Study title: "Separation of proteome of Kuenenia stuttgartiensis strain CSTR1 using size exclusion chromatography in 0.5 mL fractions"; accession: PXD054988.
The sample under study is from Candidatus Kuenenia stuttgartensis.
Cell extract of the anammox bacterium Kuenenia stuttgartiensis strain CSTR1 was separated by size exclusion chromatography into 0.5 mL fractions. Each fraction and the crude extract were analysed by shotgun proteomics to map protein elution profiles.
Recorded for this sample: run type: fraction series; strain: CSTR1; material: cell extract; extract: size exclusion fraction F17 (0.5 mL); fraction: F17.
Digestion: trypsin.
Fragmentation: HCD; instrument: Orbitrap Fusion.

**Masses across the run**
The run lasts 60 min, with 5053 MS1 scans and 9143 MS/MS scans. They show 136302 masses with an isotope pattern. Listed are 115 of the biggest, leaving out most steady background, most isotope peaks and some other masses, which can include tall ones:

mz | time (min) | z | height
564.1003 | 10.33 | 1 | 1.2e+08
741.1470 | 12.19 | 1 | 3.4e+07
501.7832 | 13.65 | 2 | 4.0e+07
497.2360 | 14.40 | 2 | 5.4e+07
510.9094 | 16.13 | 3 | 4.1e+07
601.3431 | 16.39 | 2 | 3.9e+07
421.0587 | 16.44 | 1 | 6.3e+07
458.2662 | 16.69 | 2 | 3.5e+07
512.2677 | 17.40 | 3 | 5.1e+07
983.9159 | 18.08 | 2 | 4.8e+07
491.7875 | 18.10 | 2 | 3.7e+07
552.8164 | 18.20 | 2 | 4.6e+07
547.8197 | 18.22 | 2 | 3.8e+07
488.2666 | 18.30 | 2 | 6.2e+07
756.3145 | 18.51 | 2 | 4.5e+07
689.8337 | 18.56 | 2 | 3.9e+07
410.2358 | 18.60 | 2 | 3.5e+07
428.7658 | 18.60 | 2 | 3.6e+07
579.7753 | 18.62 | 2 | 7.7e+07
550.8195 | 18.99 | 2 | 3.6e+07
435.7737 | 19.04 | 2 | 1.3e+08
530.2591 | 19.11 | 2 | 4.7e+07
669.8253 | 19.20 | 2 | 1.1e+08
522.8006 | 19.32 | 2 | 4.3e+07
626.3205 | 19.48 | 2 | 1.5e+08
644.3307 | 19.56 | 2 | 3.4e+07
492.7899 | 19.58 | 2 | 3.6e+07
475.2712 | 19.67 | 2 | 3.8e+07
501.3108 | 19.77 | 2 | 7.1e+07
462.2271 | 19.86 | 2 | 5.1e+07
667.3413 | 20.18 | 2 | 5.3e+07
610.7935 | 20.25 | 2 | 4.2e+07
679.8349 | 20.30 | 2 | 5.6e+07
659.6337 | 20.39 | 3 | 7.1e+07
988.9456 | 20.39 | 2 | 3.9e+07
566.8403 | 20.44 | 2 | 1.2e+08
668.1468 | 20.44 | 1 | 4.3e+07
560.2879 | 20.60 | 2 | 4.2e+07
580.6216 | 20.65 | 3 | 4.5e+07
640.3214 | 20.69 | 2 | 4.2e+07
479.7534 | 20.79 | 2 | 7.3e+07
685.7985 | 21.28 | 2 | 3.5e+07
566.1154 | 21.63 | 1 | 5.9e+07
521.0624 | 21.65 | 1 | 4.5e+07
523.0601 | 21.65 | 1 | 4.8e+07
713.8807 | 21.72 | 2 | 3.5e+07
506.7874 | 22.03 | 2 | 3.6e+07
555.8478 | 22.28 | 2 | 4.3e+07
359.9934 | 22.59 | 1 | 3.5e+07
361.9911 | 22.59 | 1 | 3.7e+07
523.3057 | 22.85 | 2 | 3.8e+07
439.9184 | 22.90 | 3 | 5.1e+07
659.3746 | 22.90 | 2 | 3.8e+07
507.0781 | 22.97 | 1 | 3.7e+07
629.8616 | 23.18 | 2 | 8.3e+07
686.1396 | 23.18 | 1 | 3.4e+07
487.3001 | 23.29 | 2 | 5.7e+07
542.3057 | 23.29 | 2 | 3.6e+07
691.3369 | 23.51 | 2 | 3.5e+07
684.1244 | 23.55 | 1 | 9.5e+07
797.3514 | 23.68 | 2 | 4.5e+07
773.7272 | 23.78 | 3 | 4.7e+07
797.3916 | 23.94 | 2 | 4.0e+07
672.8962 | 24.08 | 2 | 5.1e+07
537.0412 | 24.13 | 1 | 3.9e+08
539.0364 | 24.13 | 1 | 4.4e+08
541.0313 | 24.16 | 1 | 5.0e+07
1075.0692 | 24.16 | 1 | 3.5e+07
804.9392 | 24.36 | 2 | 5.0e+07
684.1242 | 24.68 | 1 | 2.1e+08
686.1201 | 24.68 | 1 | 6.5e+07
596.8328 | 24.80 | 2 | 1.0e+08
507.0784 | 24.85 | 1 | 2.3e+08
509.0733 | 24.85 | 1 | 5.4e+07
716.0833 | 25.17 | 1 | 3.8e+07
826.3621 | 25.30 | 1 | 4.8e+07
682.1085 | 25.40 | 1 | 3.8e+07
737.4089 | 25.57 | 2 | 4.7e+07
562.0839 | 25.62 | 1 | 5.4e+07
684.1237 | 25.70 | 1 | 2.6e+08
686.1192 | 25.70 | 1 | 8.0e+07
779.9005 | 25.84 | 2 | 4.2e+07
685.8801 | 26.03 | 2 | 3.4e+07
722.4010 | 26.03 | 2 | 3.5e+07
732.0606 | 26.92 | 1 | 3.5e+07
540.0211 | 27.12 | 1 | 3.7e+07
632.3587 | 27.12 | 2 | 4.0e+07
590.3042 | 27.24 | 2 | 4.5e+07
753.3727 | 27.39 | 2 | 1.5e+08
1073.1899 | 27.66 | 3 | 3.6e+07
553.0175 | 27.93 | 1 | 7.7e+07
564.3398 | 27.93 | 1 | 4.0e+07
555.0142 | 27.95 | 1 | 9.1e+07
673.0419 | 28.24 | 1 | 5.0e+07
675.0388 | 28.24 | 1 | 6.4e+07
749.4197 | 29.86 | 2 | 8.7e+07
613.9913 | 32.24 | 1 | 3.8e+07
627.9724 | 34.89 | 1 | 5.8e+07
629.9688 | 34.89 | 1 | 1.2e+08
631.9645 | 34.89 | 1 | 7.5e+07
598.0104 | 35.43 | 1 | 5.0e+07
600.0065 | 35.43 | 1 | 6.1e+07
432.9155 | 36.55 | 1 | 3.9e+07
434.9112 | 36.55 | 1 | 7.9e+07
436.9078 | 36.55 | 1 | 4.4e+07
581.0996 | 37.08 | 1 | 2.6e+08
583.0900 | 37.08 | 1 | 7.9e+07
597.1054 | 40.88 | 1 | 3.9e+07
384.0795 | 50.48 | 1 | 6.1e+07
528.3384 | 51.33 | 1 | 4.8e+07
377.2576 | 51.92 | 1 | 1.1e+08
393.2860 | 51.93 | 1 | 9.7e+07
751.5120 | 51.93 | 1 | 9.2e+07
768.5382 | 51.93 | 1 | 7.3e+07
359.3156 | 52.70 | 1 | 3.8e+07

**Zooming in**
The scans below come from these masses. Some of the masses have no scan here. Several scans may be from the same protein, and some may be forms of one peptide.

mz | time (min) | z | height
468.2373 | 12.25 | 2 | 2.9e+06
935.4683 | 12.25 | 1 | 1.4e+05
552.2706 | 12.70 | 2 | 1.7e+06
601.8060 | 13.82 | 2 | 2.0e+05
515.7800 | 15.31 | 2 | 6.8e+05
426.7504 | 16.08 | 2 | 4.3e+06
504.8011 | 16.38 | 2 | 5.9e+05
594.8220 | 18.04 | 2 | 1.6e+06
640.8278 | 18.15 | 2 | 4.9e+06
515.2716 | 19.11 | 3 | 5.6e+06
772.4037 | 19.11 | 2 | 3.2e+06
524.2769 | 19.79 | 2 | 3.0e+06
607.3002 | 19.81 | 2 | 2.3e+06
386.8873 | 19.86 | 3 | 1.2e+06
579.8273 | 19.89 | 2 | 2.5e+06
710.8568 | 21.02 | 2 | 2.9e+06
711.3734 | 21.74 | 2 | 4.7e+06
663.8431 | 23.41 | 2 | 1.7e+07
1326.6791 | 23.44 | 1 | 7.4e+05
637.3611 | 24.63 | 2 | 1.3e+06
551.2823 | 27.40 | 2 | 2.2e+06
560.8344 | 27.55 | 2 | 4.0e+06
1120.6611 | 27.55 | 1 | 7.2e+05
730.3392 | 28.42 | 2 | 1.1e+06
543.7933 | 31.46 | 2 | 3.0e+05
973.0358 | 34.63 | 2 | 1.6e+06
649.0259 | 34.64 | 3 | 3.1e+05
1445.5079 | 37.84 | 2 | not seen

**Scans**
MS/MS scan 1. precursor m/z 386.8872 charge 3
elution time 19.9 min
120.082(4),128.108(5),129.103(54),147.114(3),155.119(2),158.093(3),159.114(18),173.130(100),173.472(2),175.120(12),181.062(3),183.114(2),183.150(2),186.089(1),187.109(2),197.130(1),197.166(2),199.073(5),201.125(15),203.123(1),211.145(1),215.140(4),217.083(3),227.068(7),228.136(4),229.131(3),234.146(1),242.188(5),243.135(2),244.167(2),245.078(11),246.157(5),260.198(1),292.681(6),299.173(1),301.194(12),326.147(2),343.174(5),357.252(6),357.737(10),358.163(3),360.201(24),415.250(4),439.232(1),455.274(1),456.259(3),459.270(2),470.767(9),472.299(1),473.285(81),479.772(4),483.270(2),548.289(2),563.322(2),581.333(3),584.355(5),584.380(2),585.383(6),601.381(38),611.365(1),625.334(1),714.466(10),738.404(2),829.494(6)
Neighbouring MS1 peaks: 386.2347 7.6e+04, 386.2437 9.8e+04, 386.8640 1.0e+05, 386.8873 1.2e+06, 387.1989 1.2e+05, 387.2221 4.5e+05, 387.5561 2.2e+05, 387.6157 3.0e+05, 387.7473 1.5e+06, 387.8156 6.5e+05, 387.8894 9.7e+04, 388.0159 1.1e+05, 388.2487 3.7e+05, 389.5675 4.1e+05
Likeliest peptide: SLEDLKLNAR [99%]
From: Trigger factor (tig, A0A6G7GXQ7, Kuenenia stuttgartiensis)
Annotated peaks: y_1-NH3 158.093 | a_2 173.130 | y_1 175.120 | b_2-H2O 183.114 | internal NA 186.089 | b_2 201.125 | internal LE-CO 215.140 | internal ED-CO 217.083 | internal ED-H2O 227.068 | internal LN 228.136 | y_2-NH3 229.131 | internal LK 242.188 | internal LE 243.135 | internal ED 245.078 | y_2 246.157 | y_5-NH3++ 292.681 | internal LNA 299.173 | y_5++ 301.194 | y_3-NH3 343.174 | y_6++ 357.737 | internal LED 358.163 | y_3 360.201 | y_7++ 415.250 | y_4-H2O 455.274 | y_4-NH3 456.259 | y_8-H2O++ 470.767 | y_4 473.285 | y_8++ 479.772 | y_5-NH3 584.355 | y_5 601.381 | y_6 714.466 | y_7 829.494

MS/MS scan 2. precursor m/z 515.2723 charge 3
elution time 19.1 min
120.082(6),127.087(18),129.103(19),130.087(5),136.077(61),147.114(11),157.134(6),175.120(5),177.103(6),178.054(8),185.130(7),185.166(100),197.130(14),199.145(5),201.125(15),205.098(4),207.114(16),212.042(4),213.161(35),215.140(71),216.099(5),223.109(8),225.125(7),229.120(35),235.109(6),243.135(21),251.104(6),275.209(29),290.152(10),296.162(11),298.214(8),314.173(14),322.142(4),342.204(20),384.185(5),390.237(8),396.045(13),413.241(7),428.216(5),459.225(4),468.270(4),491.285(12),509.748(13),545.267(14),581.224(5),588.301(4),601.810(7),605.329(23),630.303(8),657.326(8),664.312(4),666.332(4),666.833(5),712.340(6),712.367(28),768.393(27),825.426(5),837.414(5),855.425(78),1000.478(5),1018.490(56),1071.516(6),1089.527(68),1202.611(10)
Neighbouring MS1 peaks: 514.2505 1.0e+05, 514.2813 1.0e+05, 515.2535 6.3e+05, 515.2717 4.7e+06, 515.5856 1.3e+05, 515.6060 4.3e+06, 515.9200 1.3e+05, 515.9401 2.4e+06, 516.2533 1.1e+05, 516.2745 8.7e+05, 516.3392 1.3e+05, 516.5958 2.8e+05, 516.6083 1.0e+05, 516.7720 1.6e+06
Likeliest peptide: IVEIAYSYNTDKK [99%]
From: Trigger factor (tig, A0A6G7GXQ7, Kuenenia stuttgartiensis)
Annotated peaks: y_1-H2O 129.103 | y_1-NH3 130.087 | Y immonium 136.077 | y_1 147.114 | internal IA-CO 157.134 | internal IA 185.130 | a_2 185.166 | internal VE-CO 201.125 | internal AY-CO 207.114 | b_2 213.161 | internal EI-CO 215.140 | internal NT 216.099 | internal YS-CO 223.109 | internal EI-H2O 225.125 | internal VE 229.120 | internal AY 235.109 | internal EI 243.135 | internal YS 251.104 | y_2 275.209 | internal EIA-H2O 296.162 | internal EIA 314.173 | internal AYS 322.142 | b_3 342.204 | y_3 390.237 | internal VEIA 413.241 | y_7++ 428.216 | internal NTDK 459.225 | y_4 491.285 | y_8++ 509.748 | y_9++ 545.267 | y_5-NH3 588.301 | y_10++ 601.810 | y_5 605.329 | y_11-H2O++ 657.326 | y_11++ 666.332 | y_11++ iso1 666.833 | y_6 768.393 | y_7-H2O 837.414 | y_7 855.425 | y_8-H2O 1000.478 | y_8 1018.490 | y_9-H2O 1071.516 | y_9 1089.527 | y_10 1202.611

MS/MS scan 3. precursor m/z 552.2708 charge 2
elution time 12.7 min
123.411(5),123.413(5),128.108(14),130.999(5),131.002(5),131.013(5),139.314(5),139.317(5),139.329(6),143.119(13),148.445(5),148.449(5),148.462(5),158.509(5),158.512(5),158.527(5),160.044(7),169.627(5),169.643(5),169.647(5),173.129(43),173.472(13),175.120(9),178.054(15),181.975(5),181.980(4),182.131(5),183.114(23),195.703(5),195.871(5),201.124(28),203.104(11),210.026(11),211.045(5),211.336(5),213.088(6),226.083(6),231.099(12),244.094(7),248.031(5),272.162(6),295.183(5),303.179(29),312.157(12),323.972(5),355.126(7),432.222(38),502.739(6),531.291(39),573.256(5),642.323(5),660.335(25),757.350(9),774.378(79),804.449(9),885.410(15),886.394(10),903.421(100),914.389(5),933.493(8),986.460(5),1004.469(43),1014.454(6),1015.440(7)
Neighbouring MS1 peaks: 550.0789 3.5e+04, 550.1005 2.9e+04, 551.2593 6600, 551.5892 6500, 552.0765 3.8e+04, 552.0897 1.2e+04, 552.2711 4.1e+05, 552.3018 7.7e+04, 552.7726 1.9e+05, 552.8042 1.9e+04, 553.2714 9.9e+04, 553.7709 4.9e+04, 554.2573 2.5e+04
Likeliest peptide: VTENEVEQR [99%]
From: Trigger factor (tig, A0A6G7GXQ7, Kuenenia stuttgartiensis)
Annotated peaks: a_2 173.129 | y_1 175.120 | b_2-H2O 183.114 | b_2 201.124 | internal TE-CO 203.104 | internal TE-H2O 213.088 | internal EN-H2O 226.083 | internal TE 231.099 | internal EN 244.094 | y_2 303.179 | b_3-H2O 312.157 | y_3 432.222 | y_8++ 502.739 | y_4 531.291 | b_5 573.256 | y_5-H2O 642.323 | y_5 660.335 | y_6-NH3 757.350 | y_6 774.378 | y_7-H2O 885.410 | y_7-NH3 886.394 | y_7 903.421 | y_8-H2O 986.460 | y_8 1004.469

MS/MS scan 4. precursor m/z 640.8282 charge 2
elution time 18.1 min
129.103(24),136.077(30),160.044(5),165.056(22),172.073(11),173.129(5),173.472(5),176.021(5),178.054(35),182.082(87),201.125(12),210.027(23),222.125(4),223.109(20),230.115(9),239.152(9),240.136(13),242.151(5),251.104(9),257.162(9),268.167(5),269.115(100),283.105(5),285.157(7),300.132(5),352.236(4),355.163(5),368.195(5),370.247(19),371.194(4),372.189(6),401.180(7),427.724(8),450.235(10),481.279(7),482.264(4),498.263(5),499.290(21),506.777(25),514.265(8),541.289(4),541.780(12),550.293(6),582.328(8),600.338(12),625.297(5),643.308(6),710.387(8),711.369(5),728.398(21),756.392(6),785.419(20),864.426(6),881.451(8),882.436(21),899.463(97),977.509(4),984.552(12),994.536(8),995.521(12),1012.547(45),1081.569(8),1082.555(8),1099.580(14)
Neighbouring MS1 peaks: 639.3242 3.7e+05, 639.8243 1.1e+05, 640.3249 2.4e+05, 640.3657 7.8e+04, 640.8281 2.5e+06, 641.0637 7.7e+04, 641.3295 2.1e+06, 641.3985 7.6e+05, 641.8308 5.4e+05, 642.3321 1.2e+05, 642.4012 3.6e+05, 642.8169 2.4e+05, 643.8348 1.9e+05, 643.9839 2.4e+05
Likeliest peptide: KQLETQGNLSY [99%]
From: Trigger factor (tig, A0A6G7GXQ7, Kuenenia stuttgartiensis)
Annotated peaks: Y immonium 136.077 | internal GN 172.073 | internal LS-CO 173.129 | y_1 182.082 | internal LS 201.125 | internal TQ 230.115 | b_2-H2O 239.152 | b_2-NH3 240.136 | internal QL 242.151 | y_2-H2O 251.104 | b_2 257.162 | y_2 269.115 | internal GNL 285.157 | internal QGN 300.132 | b_3-H2O 352.236 | b_3 370.247 | internal QLE 371.194 | internal GNLS 372.189 | internal TQGN 401.180 | b_8++ 450.235 | b_4-H2O 481.279 | b_4-NH3 482.264 | b_9-NH3++ 498.263 | b_4 499.290 | b_9++ 506.777 | b_10-H2O++ 541.289 | b_10-NH3++ 541.780 | b_10++ 550.293 | b_5-H2O 582.328 | b_5 600.338 | b_6-H2O 710.387 | b_6-NH3 711.369 | b_6 728.398 | b_7 785.419 | b_8-H2O 881.451 | b_8-NH3 882.436 | b_8 899.463 | a_9 984.552 | b_9-H2O 994.536 | b_9-NH3 995.521 | b_9 1012.547 | b_10-H2O 1081.569 | b_10-NH3 1082.555 | b_10 1099.580

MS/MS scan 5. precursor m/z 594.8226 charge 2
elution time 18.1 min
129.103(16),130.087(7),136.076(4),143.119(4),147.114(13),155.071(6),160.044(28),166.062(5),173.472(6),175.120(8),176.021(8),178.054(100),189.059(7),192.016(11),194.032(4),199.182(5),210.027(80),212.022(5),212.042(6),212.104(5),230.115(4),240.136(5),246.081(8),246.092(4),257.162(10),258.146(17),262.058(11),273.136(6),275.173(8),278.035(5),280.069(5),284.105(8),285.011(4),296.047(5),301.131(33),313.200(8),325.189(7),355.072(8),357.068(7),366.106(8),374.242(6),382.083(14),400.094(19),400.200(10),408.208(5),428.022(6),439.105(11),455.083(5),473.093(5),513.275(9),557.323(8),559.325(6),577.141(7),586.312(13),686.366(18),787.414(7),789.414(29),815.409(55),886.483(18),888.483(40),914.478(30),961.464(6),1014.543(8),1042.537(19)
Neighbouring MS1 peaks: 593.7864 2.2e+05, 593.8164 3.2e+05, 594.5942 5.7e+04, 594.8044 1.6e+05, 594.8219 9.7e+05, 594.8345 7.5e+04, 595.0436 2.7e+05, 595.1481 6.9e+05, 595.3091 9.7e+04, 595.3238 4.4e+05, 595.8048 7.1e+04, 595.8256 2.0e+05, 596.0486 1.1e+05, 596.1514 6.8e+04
Likeliest peptide: RGVPFEEVQK [99%]
From: Trigger factor (tig, A0A6G7GXQ7, Kuenenia stuttgartiensis)
Annotated peaks: y_1-H2O 129.103 | y_1-NH3 130.087 | y_1 147.114 | y_2-H2O 257.162 | y_2-NH3 258.146 | y_2 275.173 | b_3 313.200 | y_3 374.242 | b_7++ 408.208 | b_5 557.323 | parent-NH3++ 586.312 | b_6 686.366 | a_7 787.414 | b_7 815.409 | a_8 886.483 | b_8 914.478 | a_9 1014.543 | b_9 1042.537

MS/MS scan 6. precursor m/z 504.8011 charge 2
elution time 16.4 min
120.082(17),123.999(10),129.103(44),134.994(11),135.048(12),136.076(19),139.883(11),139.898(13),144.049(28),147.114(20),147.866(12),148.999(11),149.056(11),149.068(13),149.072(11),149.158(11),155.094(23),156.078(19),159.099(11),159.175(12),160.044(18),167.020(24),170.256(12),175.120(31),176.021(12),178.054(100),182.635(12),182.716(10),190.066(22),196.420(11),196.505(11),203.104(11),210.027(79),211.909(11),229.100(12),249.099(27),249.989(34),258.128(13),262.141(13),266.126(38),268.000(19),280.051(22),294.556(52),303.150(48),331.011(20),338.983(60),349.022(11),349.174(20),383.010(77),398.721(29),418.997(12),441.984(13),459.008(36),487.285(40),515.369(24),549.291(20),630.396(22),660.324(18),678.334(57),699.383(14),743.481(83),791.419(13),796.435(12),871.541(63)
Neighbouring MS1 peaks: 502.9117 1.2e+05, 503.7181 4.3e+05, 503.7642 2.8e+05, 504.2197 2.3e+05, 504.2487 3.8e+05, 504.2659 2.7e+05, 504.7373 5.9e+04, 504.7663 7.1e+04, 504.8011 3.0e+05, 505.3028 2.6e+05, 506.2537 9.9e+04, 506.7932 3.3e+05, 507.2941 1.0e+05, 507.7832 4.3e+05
Likeliest peptide: HQLDLVKR [85%]; else none of these [15%]
From: Trigger factor (tig, A0A6G7GXQ7, Kuenenia stuttgartiensis)
Annotated peaks: y_1 175.120 | b_2-NH3 249.099 | b_2 266.126 | y_4 515.369 | y_5 630.396 | y_6 743.481 | y_7 871.541

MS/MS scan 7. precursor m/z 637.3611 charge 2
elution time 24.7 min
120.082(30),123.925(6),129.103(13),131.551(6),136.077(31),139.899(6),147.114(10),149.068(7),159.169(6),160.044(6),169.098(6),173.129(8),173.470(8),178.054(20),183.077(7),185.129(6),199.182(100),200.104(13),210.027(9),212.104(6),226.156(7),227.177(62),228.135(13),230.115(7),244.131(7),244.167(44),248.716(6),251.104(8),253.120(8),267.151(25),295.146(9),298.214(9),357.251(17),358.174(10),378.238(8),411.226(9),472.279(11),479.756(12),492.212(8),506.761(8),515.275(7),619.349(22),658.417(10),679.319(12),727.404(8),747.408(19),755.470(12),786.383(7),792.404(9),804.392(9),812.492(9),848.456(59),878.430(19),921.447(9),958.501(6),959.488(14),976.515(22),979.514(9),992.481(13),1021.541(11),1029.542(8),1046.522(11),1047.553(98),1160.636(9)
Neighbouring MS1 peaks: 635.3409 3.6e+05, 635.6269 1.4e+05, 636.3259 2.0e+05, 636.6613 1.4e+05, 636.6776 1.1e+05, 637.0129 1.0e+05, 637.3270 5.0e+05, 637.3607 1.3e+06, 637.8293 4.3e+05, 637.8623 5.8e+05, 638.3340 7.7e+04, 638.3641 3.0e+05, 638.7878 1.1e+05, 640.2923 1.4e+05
Likeliest peptide: LLAQTQFDLPK [99%]
From: Trigger factor (tig, A0A6G7GXQ7, Kuenenia stuttgartiensis)
Annotated peaks: F immonium 120.082 | y_1-H2O 129.103 | y_1 147.114 | internal LA 185.129 | a_2 199.182 | internal AQ 200.104 | internal QT-H2O 212.104 | y_2-H2O 226.156 | b_2 227.177 | internal QT 230.115 | y_2 244.167 | b_3 298.214 | y_3 357.251 | internal QTQ 358.174 | y_4 472.279 | y_8-H2O++ 479.756 | internal TQFD 492.212 | y_9-H2O++ 515.275 | y_5 619.349 | y_6 747.408 | y_7 848.456 | y_8-H2O 958.501 | y_8-NH3 959.488 | y_8 976.515 | y_9-H2O 1029.542 | y_9 1047.553 | y_10 1160.636

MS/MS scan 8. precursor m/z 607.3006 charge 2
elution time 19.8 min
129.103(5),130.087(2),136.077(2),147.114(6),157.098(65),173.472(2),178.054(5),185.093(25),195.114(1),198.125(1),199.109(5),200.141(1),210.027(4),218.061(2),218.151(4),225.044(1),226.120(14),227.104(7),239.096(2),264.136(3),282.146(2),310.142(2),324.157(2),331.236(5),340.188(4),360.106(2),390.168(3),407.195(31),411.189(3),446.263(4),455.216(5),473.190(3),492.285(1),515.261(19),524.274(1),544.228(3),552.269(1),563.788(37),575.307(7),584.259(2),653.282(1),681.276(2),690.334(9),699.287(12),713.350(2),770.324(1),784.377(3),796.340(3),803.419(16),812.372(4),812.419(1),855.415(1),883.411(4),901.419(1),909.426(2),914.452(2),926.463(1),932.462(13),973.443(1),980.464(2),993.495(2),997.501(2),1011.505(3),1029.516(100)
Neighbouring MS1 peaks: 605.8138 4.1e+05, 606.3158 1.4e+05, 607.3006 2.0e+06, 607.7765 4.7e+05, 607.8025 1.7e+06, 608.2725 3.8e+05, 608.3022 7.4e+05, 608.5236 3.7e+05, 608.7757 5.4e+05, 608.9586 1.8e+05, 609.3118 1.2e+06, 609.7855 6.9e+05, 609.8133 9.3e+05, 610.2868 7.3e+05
Likeliest peptide: SPPEIDEDLAK [99%]
From: Trigger factor (tig, A0A6G7GXQ7, Kuenenia stuttgartiensis)
Annotated peaks: y_1-H2O 129.103 | y_1-NH3 130.087 | y_1 147.114 | a_2 157.098 | b_2 185.093 | internal PP 195.114 | internal PE-CO 199.109 | y_2-H2O 200.141 | y_2 218.151 | internal PE 227.104 | b_3-H2O 264.136 | b_3 282.146 | internal PPE 324.157 | y_3 331.236 | internal PEI 340.188 | internal DED 360.106 | b_4 411.189 | y_4 446.263 | internal PEID 455.216 | internal IDED 473.190 | y_9++ 515.261 | b_5 524.274 | internal PPEID 552.269 | y_10++ 563.788 | y_5 575.307 | internal PEIDE 584.259 | y_6 690.334 | internal PEIDED 699.287 | y_7 803.419 | y_8-H2O 914.452 | y_8 932.462 | y_9-H2O 1011.505 | y_9 1029.516

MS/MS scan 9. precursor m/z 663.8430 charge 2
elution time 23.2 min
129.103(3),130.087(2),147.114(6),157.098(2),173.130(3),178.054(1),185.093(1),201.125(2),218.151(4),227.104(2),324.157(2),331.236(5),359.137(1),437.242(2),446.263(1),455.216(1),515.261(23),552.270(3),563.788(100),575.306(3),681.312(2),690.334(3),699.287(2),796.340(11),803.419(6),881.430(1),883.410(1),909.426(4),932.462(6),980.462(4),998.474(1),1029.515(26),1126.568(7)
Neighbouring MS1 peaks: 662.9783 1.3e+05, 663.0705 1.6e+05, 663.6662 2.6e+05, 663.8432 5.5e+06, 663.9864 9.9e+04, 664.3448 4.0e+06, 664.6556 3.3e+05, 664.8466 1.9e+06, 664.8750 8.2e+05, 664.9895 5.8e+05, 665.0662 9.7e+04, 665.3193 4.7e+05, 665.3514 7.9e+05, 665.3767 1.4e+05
Compared with scan 8, the neutral mass is about 113.08 Da heavier. The peaks in common include that scan's y_4, y_5, y_6, y_7, y_8, y_9, y_9++ and y_10++.
Likeliest peptide: LSPPEIDEDLAK [99%]
From: Trigger factor (tig, A0A6G7GXQ7, Kuenenia stuttgartiensis)
Annotated peaks: y_1-H2O 129.103 | y_1-NH3 130.087 | y_1 147.114 | internal SP-CO 157.098 | a_2 173.130 | internal SP 185.093 | b_2 201.125 | y_2 218.151 | internal PE 227.104 | internal PPE 324.157 | y_3 331.236 | internal PPEI 437.242 | y_4 446.263 | internal PEID 455.216 | y_9++ 515.261 | internal PPEID 552.270 | y_10++ 563.788 | y_5 575.306 | internal PPEIDE 681.312 | y_6 690.334 | internal PEIDED 699.287 | y_7 803.419 | b_8 881.430 | y_8 932.462 | y_9 1029.515 | y_10 1126.568

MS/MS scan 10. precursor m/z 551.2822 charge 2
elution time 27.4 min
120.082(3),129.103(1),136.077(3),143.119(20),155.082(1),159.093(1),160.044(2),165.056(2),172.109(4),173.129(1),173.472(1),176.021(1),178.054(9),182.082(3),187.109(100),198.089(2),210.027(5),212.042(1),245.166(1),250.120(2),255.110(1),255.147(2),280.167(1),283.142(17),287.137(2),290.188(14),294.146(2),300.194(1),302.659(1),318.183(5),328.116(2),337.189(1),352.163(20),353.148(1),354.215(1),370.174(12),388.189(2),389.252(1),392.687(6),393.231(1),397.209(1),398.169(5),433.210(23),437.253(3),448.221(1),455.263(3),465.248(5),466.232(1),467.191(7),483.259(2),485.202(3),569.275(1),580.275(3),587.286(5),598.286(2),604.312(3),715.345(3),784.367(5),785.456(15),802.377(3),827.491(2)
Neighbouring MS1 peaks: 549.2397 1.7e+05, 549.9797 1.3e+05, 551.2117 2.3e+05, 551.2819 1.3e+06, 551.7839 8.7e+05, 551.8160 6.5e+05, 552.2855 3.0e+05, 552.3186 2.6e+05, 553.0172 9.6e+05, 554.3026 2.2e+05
Likeliest peptide: no confident match

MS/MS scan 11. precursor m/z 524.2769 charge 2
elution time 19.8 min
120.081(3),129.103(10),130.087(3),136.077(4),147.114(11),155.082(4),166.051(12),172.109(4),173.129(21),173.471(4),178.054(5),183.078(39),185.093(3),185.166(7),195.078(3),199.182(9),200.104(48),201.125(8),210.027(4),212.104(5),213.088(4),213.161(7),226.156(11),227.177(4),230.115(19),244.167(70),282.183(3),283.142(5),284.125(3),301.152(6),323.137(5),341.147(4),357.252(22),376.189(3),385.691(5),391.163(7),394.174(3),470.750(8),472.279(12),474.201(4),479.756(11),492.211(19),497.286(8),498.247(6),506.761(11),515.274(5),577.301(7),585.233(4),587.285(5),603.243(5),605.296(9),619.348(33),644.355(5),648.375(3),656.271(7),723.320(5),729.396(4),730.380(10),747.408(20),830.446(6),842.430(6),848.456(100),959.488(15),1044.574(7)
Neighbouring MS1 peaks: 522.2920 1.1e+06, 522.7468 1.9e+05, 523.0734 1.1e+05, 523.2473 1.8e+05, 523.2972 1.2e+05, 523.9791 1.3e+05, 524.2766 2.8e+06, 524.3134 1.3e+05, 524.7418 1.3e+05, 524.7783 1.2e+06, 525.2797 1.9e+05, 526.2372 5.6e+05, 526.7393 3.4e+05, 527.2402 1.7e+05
Relative to scan 7, this peptide measures about 226.17 Da lighter. Recurring here: scan 7's y_1, y_2, y_3, y_4, y_5, y_6 and y_7.
Likeliest peptide: AQTQFDLPK [99%]
From: Trigger factor (tig, A0A6G7GXQ7, Kuenenia stuttgartiensis)
Annotated peaks: F immonium 120.081 | y_1-H2O 129.103 | y_1-NH3 130.087 | y_1 147.114 | a_2 172.109 | b_2-NH3 183.078 | b_2 200.104 | internal QT-H2O 212.104 | y_2-H2O 226.156 | internal QT 230.115 | y_2 244.167 | b_3-H2O 283.142 | b_3-NH3 284.125 | b_3 301.152 | y_3 357.252 | internal FDL 376.189 | internal QFD 391.163 | y_4 472.279 | y_8-H2O++ 479.756 | internal TQFD 492.211 | parent-H2O++ 515.274 | y_5 619.348 | y_6-H2O 729.396 | y_6-NH3 730.380 | y_6 747.408 | y_7-H2O 830.446 | y_7 848.456 | y_8-NH3 959.488

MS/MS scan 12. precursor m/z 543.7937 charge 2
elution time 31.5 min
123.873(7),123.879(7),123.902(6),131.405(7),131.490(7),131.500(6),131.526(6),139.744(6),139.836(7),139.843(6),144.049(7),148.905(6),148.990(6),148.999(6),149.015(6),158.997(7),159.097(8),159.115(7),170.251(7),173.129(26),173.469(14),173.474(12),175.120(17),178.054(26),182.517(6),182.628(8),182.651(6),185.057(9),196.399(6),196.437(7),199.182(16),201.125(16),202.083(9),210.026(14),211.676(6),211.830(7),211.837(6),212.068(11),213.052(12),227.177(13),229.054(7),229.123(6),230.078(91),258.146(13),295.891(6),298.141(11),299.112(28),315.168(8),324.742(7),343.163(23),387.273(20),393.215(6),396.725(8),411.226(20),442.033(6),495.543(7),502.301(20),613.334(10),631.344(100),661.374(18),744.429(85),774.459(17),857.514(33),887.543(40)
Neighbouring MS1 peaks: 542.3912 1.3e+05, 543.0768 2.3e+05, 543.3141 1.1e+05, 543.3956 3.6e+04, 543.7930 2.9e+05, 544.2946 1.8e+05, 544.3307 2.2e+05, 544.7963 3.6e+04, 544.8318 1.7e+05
Likeliest peptide: DNLIEDLVR [99%]
From: Transcription antitermination protein NusB (nusB, Q1PUX1, Kuenenia stuttgartiensis)
Annotated peaks: y_1 175.120 | internal LI-CO 199.182 | a_2 202.083 | b_2-H2O 212.068 | b_2-NH3 213.052 | internal LI 227.177 | b_2 230.078 | a_3 315.168 | b_3 343.163 | y_3 387.273 | y_4 502.301 | y_5-H2O 613.334 | y_5 631.344 | y_6 744.429 | y_7 857.514

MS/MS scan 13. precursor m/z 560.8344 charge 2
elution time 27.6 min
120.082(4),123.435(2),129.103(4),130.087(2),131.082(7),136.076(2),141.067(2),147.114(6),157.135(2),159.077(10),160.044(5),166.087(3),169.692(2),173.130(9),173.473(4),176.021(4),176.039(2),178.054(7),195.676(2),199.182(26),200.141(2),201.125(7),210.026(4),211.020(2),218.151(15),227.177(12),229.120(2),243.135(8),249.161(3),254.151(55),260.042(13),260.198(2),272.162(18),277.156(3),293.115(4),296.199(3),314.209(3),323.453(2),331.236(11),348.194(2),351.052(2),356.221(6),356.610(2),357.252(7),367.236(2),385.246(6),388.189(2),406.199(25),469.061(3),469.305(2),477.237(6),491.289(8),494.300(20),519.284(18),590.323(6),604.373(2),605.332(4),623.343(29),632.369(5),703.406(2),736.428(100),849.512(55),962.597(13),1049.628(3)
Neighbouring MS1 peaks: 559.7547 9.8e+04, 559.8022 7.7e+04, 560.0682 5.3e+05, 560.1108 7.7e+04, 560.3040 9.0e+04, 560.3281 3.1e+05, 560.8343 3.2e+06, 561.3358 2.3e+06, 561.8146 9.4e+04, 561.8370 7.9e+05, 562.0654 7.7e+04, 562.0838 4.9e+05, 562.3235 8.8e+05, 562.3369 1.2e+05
Likeliest peptide: ASLIIEYIAK [99%]
From: Trigger factor (tig, A0A6G7GXQ7, Kuenenia stuttgartiensis)
Annotated peaks: y_1-H2O 129.103 | y_1-NH3 130.087 | a_2 131.082 | Y immonium 136.076 | b_2-H2O 141.067 | y_1 147.114 | b_2 159.077 | internal LI-CO 199.182 | y_2-H2O 200.141 | y_2-NH3 201.125 | y_2 218.151 | internal LI 227.177 | internal IE 243.135 | internal YI-CO 249.161 | b_3-H2O 254.151 | b_3 272.162 | internal YI 277.156 | internal EY 293.115 | y_3-NH3 314.209 | y_3 331.236 | internal YIA 348.194 | internal IIE 356.221 | a_4 357.252 | b_4-H2O 367.236 | b_4 385.246 | internal IEY-H2O 388.189 | internal IEY 406.199 | internal LIIE 469.305 | internal EYIA 477.237 | y_4 494.300 | internal IIEY 519.284 | y_5-H2O 605.332 | y_5 623.343 | y_6 736.428 | y_7 849.512 | y_8 962.597 | y_9 1049.628

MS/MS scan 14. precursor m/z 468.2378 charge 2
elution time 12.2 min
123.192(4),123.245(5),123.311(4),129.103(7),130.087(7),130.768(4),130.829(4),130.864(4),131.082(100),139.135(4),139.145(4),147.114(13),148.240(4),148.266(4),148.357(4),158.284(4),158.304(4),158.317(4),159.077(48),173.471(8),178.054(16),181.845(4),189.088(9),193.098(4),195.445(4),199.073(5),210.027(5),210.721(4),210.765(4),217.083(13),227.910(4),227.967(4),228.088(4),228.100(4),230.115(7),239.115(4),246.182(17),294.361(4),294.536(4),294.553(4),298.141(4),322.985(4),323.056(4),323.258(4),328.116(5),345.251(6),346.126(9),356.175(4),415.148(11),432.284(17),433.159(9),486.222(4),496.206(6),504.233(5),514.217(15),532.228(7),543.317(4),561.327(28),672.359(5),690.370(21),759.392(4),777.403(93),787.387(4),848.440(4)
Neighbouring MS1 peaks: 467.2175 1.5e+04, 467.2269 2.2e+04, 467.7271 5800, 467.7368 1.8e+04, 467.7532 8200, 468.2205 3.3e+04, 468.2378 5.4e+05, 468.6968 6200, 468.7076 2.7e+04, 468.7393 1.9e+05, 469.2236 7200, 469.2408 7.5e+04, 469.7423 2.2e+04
Likeliest peptide: SASEESVVK [99%]
From: Trigger factor (tig, A0A6G7GXQ7, Kuenenia stuttgartiensis)
Annotated peaks: y_1-H2O 129.103 | y_1-NH3 130.087 | a_2 131.082 | y_1 147.114 | b_2 159.077 | internal SE-CO 189.088 | internal SE-H2O 199.073 | internal SE 217.083 | b_3-H2O 228.100 | y_2 246.182 | internal SEE-H2O 328.116 | y_3 345.251 | internal SEE 346.126 | y_4 432.284 | internal SEES 433.159 | y_5-H2O 543.317 | y_5 561.327 | y_6-H2O 672.359 | y_6 690.370 | y_7-H2O 759.392 | y_7 777.403 | y_8 848.440

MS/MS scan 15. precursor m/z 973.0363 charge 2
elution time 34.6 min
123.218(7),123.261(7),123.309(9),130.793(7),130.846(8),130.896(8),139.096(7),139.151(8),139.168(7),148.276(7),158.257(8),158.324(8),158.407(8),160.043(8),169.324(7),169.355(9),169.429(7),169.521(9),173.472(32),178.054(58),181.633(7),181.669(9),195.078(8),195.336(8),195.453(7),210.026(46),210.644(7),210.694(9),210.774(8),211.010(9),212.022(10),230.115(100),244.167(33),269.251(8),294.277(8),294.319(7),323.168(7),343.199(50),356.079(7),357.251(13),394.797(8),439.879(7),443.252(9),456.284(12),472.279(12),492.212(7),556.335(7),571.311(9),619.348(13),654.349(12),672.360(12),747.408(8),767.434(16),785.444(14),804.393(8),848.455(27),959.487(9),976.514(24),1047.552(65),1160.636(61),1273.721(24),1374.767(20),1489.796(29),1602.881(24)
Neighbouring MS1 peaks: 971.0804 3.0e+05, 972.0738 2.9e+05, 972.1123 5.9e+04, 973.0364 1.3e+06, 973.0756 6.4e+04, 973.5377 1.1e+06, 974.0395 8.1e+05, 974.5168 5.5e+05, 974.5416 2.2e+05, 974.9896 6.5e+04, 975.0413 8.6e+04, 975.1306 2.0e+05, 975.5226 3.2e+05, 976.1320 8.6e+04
Compared with scan 7, this peptide measures about 671.35 Da heavier. Recurring here: scan 7's y_3, y_4, y_5, y_6, y_7, y_8, y_9 and y_10.
Likeliest peptide: TQILDTLLAQTQFDLPK [99%]
From: Trigger factor (tig, A0A6G7GXQ7, Kuenenia stuttgartiensis)
Annotated peaks: b_2 230.115 | y_2 244.167 | b_3 343.199 | y_3 357.251 | internal ILDT 443.252 | b_4 456.284 | y_4 472.279 | internal TQFD 492.212 | b_5 571.311 | y_5 619.348 | b_6-H2O 654.349 | b_6 672.360 | y_6 747.408 | b_7-H2O 767.434 | b_7 785.444 | y_7 848.455 | y_8-NH3 959.487 | y_8 976.514 | y_9 1047.552 | y_10 1160.636 | y_11 1273.721 | y_12 1374.767 | y_13 1489.796 | y_14 1602.881

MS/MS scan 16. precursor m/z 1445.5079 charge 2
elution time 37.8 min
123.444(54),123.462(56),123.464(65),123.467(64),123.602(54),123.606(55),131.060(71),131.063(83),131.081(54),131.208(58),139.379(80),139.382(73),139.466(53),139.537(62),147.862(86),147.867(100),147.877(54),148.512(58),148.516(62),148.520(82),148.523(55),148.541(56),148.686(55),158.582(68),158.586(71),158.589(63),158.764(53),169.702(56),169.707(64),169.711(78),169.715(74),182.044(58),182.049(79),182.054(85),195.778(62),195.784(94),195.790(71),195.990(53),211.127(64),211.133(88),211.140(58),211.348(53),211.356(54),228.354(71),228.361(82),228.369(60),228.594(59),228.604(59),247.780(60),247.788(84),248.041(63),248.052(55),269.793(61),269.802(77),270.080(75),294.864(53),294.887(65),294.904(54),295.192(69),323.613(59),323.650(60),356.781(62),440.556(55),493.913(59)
Likeliest peptide: unassigned

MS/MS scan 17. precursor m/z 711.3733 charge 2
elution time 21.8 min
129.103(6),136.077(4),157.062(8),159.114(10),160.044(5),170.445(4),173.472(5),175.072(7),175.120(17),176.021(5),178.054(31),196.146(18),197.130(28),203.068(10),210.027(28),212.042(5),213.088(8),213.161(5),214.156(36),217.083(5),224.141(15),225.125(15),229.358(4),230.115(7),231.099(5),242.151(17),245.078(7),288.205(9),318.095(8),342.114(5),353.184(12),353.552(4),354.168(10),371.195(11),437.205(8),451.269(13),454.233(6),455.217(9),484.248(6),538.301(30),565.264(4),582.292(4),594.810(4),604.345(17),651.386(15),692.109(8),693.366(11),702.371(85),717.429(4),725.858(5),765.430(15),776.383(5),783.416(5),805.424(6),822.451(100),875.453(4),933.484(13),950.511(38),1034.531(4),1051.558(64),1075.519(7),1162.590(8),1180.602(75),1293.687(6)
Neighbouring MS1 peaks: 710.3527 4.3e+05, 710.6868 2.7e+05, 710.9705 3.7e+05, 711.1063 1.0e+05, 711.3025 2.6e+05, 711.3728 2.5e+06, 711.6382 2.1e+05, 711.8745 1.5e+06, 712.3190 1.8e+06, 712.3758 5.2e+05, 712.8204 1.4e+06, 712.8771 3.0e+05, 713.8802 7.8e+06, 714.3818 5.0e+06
Likeliest peptide: QLETQGNLSYLR [99%]
From: Trigger factor (tig, A0A6G7GXQ7, Kuenenia stuttgartiensis)
Annotated peaks: Y immonium 136.077 | y_1 175.120 | internal ET-H2O 213.088 | a_2 214.156 | b_2-H2O 224.141 | b_2-NH3 225.125 | internal TQ 230.115 | internal ET 231.099 | b_2 242.151 | y_2 288.205 | b_3-H2O 353.184 | b_3-NH3 354.168 | b_3 371.195 | y_3 451.269 | b_4-H2O 454.233 | b_4-NH3 455.217 | y_4 538.301 | b_5-H2O 582.292 | y_5 651.386 | parent-H2O++ 702.371 | y_6 765.430 | y_7-NH3 805.424 | y_7 822.451 | y_8-NH3 933.484 | y_8 950.511 | y_9-NH3 1034.531 | y_9 1051.558 | y_10-H2O 1162.590 | y_10 1180.602 | y_11 1293.687

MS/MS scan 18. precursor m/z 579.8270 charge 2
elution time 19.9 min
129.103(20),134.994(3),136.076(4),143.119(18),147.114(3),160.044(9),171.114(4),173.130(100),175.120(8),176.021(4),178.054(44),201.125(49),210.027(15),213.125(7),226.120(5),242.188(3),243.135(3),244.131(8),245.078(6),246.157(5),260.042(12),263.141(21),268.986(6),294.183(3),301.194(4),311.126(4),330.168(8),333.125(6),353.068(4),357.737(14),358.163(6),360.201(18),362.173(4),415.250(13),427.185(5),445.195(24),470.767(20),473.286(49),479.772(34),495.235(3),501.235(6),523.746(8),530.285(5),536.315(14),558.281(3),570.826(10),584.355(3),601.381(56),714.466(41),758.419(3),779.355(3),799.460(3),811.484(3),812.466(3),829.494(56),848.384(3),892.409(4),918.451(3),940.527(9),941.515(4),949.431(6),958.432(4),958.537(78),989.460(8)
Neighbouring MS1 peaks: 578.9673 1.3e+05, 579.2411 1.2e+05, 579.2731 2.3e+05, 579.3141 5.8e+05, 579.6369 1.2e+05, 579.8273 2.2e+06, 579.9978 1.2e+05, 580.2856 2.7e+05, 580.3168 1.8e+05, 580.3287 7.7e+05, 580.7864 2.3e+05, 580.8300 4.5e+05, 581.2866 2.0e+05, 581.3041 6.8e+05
Same neutral mass as scan 1, in a different charge state and at about the same time. The peaks in common include that scan's y_4, y_5, y_5++, y_6, y_6++, y_7, y_7++ and y_8++.
Likeliest peptide: SLEDLKLNAR [99%]
From: Trigger factor (tig, A0A6G7GXQ7, Kuenenia stuttgartiensis)
Annotated peaks: a_2 173.130 | y_1 175.120 | b_2 201.125 | internal LK 242.188 | internal LE 243.135 | internal ED 245.078 | y_2 246.157 | y_5++ 301.194 | b_3 330.168 | y_6++ 357.737 | internal LED 358.163 | y_3 360.201 | y_7++ 415.250 | b_4-H2O 427.185 | b_4 445.195 | y_8-H2O++ 470.767 | y_4 473.286 | y_8++ 479.772 | a_5 530.285 | y_9++ 536.315 | b_5 558.281 | parent-H2O++ 570.826 | y_5-NH3 584.355 | y_5 601.381 | y_6 714.466 | b_7 799.460 | y_7-H2O 811.484 | y_7-NH3 812.466 | y_7 829.494 | y_8-H2O 940.527 | y_8-NH3 941.515 | y_8 958.537

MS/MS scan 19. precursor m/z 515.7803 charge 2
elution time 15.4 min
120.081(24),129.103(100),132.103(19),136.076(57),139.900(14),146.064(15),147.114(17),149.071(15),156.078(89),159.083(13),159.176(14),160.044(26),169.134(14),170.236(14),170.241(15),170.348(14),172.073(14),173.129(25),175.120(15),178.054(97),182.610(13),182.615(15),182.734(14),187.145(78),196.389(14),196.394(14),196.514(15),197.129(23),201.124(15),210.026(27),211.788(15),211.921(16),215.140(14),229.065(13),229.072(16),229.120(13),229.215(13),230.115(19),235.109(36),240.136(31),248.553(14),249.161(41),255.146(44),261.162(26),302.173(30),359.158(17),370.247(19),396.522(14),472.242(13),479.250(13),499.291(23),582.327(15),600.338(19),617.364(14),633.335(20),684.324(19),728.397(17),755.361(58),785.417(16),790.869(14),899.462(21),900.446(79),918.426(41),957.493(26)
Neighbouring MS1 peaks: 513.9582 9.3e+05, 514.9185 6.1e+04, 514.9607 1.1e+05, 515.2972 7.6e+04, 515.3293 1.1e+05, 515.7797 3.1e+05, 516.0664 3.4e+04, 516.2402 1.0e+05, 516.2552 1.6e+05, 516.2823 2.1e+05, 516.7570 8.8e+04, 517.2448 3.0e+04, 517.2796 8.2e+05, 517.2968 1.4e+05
Relative to scan 4, the neutral mass is about 250.10 Da lighter. Shared peaks include scan 4's b_3, b_4, b_5, b_6, b_7 and b_8.
Likeliest peptide: KQLETQGNL [90%]
From: Trigger factor (tig, A0A6G7GXQ7, Kuenenia stuttgartiensis)
Annotated peaks: y_1 132.103 | y_2-NH3 229.120 | b_2-NH3 240.136 | b_3 370.247 | b_4 499.291 | b_5-H2O 582.327 | b_5 600.338 | b_6 728.397 | b_7 785.417 | b_8 899.462

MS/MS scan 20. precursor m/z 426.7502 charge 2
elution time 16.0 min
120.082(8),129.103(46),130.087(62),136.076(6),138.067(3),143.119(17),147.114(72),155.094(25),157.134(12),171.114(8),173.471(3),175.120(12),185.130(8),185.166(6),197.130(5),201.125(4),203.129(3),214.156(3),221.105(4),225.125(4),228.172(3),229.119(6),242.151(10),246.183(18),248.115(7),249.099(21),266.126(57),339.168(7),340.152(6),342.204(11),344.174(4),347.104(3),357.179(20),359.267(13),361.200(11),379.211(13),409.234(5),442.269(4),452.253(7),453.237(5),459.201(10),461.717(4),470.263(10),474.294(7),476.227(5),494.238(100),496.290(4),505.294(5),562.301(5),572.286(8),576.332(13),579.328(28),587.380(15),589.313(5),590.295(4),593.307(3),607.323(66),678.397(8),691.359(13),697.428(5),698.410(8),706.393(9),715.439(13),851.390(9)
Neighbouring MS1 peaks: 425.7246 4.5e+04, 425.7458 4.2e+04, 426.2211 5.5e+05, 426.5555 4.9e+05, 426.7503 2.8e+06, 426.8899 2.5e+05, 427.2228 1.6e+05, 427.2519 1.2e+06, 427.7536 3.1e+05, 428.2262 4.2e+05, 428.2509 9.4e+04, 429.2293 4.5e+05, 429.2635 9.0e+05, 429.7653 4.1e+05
Relative to scan 6, this peptide measures about 156.10 Da lighter. The peaks in common include scan 6's b_2. Shifted by that mass: that scan's y_4 to 359.267 (y_3 here), y_5 to 474.294 (y_4 here), y_6 to 587.380 (y_5 here), y_7 to 715.439 (y_6 here).
Likeliest peptide: HQLDLVK [99%]
From: Trigger factor (tig, A0A6G7GXQ7, Kuenenia stuttgartiensis)
Annotated peaks: y_1-H2O 129.103 | y_1-NH3 130.087 | y_1 147.114 | internal LD-CO 201.125 | internal QL-CO 214.156 | y_2-H2O 228.172 | internal LD 229.119 | internal QL 242.151 | y_2 246.183 | b_2-H2O 248.115 | b_2-NH3 249.099 | b_2 266.126 | internal LDL 342.204 | internal QLD 357.179 | y_3 359.267 | b_3-H2O 361.200 | b_3 379.211 | internal QLDL 470.263 | y_4 474.294 | b_4-H2O 476.227 | b_4 494.238 | a_5 579.328 | y_5 587.380 | b_5-H2O 589.313 | b_5-NH3 590.295 | b_5 607.323 | a_6 678.397 | y_6-H2O 697.428 | y_6-NH3 698.410 | b_6 706.393 | y_6 715.439
Further peaks fit a co-eluting peptide: IAAVAC[+57.0215]DAAMKR [z=3] - y_1 175.120 | b_2 185.130 | y_4 505.294 | y_5 576.332 | y_6 691.359 | y_7 851.390

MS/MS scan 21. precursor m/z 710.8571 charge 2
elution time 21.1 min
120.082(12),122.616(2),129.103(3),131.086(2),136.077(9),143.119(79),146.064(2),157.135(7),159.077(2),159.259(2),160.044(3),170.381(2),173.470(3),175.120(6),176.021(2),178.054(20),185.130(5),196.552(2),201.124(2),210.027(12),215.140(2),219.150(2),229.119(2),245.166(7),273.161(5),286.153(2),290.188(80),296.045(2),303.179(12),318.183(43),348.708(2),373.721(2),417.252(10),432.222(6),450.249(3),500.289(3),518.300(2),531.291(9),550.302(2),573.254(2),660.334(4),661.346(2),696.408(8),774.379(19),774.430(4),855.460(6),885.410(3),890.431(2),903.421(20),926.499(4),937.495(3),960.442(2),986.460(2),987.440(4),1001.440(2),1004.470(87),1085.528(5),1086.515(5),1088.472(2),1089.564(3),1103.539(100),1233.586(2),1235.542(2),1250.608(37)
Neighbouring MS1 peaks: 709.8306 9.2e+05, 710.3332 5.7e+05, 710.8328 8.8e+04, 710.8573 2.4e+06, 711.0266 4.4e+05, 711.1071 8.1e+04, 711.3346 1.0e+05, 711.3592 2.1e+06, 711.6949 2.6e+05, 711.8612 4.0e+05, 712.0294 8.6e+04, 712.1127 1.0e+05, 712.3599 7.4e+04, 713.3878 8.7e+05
Compared with scan 3, this peptide measures about 317.17 Da heavier. Recurring here: that scan's y_1, y_2, y_3, y_4, y_5, y_6, y_7 and y_8. Shifted by that mass: scan 3's b_2 to 518.300 (b_4 here), b_5 to 890.431 (b_7 here).
Likeliest peptide: [+57.0215]-IFVTENEVEQR [75%]; else none of these [25%]
From: Trigger factor (tig, A0A6G7GXQ7, Kuenenia stuttgartiensis), if the peptide is right
Annotated peaks: F immonium 120.082 | a_1 143.119 | y_1 175.120 | internal VT 201.124 | internal EV 229.119 | y_2-NH3 286.153 | a_2 290.188 | y_2 303.179 | b_2 318.183 | b_3 417.252 | y_3 432.222 | b_4-H2O 500.289 | b_4 518.300 | y_4 531.291 | y_5 660.334 | y_6 774.379 | y_7-H2O 885.410 | b_7 890.431 | y_7 903.421 | y_8-H2O 986.460 | y_8-NH3 987.440 | y_8 1004.470 | y_9-H2O 1085.528 | y_9-NH3 1086.515 | y_9 1103.539 | y_10-NH3 1233.586 | y_10 1250.608

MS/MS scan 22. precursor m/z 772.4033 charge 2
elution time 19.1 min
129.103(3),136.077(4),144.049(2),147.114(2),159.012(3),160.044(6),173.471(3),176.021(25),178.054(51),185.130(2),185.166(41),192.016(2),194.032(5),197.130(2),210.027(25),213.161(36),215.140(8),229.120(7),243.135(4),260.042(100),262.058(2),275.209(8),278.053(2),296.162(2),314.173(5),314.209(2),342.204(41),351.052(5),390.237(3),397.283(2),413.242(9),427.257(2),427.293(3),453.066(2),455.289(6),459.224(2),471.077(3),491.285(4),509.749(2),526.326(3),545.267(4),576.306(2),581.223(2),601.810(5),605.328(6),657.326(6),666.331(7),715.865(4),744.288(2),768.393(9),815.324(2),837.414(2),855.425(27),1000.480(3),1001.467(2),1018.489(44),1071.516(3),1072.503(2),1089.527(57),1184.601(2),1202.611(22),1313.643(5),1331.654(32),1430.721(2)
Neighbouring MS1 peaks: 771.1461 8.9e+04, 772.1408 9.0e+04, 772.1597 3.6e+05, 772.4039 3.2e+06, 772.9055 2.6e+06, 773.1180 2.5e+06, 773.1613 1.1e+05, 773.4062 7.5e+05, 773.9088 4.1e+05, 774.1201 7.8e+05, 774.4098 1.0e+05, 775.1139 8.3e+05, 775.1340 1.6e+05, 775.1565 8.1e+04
The same neutral mass as scan 2, at another charge and at about the same time. The peaks in common include that scan's y_7, y_8, y_8++, y_9, y_9++, y_10, y_10++ and y_11++.
Likeliest peptide: IVEIAYSYNTDKK [99%]
From: Trigger factor (tig, A0A6G7GXQ7, Kuenenia stuttgartiensis)
Annotated peaks: y_1-H2O 129.103 | Y immonium 136.077 | y_1 147.114 | internal IA 185.130 | a_2 185.166 | b_2 213.161 | internal EI-CO 215.140 | internal VE 229.120 | internal EI 243.135 | y_2 275.209 | internal EIA-H2O 296.162 | internal EIA 314.173 | a_3 314.209 | b_3 342.204 | y_3 390.237 | internal VEIA 413.242 | a_4 427.293 | b_4 455.289 | internal NTDK 459.224 | y_4 491.285 | y_8++ 509.749 | b_5 526.326 | y_9++ 545.267 | y_10++ 601.810 | y_5 605.328 | y_11-H2O++ 657.326 | y_11++ 666.331 | y_12++ 715.865 | y_6 768.393 | y_7-H2O 837.414 | y_7 855.425 | y_8-H2O 1000.480 | y_8-NH3 1001.467 | y_8 1018.489 | y_9-H2O 1071.516 | y_9-NH3 1072.503 | y_9 1089.527 | y_10-H2O 1184.601 | y_10 1202.611 | y_11-H2O 1313.643 | y_11 1331.654 | y_12 1430.721

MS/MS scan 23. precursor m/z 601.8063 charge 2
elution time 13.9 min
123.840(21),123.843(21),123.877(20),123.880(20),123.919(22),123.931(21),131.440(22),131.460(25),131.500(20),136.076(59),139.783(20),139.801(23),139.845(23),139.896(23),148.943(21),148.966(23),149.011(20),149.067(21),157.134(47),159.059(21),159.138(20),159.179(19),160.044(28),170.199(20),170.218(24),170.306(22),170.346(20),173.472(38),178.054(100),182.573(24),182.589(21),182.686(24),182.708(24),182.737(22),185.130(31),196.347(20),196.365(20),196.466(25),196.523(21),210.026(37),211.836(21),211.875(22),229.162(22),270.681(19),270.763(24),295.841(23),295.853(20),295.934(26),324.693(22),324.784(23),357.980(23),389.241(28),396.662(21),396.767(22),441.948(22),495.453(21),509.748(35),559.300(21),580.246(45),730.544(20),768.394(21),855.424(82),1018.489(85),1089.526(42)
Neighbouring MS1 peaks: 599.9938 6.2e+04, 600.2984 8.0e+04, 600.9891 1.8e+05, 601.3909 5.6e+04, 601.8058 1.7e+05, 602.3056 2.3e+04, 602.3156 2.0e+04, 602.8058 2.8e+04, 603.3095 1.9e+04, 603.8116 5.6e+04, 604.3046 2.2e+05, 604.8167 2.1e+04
Relative to scan 22, the neutral mass is about 341.19 Da lighter. Recurring here: scan 22's y_6, y_7, y_8, y_8++ and y_9. Shifted by that mass: scan 22's b_5 to 185.130 (b_2 here).
Likeliest peptide: IAYSYNTDKK [55%]; else none of these [45%]
From: Trigger factor (tig, A0A6G7GXQ7, Kuenenia stuttgartiensis), if the peptide is right
Annotated peaks: Y immonium 136.076 | a_2 157.134 | b_2 185.130 | y_8++ 509.748 | y_6 768.394 | y_7 855.424 | y_8 1018.489 | y_9 1089.526

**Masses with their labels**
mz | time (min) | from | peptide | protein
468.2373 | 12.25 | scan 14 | SASEESVVK | tig
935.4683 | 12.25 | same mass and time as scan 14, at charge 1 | SASEESVVK | tig
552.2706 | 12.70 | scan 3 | VTENEVEQR | tig
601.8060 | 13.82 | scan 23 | IAYSYNTDKK (uncertain) | tig, if the peptide is right
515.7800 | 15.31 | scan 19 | KQLETQGNL | tig
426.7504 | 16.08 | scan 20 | HQLDLVK | tig
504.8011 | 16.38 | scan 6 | HQLDLVKR | tig
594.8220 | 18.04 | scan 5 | RGVPFEEVQK | tig
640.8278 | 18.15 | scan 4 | KQLETQGNLSY | tig
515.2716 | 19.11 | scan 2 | IVEIAYSYNTDKK | tig
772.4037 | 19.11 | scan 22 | IVEIAYSYNTDKK | tig
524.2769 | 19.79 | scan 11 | AQTQFDLPK | tig
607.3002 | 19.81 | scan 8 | SPPEIDEDLAK | tig
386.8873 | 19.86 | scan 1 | SLEDLKLNAR | tig
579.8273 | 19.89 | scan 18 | SLEDLKLNAR | tig
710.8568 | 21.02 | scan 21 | [+57.0215]-IFVTENEVEQR (uncertain) | tig, if the peptide is right
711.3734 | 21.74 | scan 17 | QLETQGNLSYLR | tig
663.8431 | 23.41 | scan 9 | LSPPEIDEDLAK | tig
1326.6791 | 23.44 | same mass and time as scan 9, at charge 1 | LSPPEIDEDLAK | tig
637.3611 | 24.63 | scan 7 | LLAQTQFDLPK | tig
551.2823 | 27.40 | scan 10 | no label | -
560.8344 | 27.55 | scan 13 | ASLIIEYIAK | tig
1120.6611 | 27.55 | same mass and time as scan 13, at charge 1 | ASLIIEYIAK | tig
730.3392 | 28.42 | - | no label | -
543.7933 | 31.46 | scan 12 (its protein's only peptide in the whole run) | DNLIEDLVR | nusB (rests on one peptide)
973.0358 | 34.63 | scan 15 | TQILDTLLAQTQFDLPK | tig
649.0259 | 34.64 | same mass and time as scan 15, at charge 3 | TQILDTLLAQTQFDLPK | tig
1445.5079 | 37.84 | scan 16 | no label | -

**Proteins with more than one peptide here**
- Scans 1, 2, 3, 4, 5, 6, 7, 8, 9, 11, 13, 14, 15, 17, 18, 19, 20 and 22: 16 peptides of Trigger factor (tig, A0A6G7GXQ7, Kuenenia stuttgartiensis). These scans cover residues 251-262, 268-277, 294-310, 324-340, 347-355, 359-368, 374-395 and 399-411 of its 435 residues. Scans 21 and 23 may belong here too.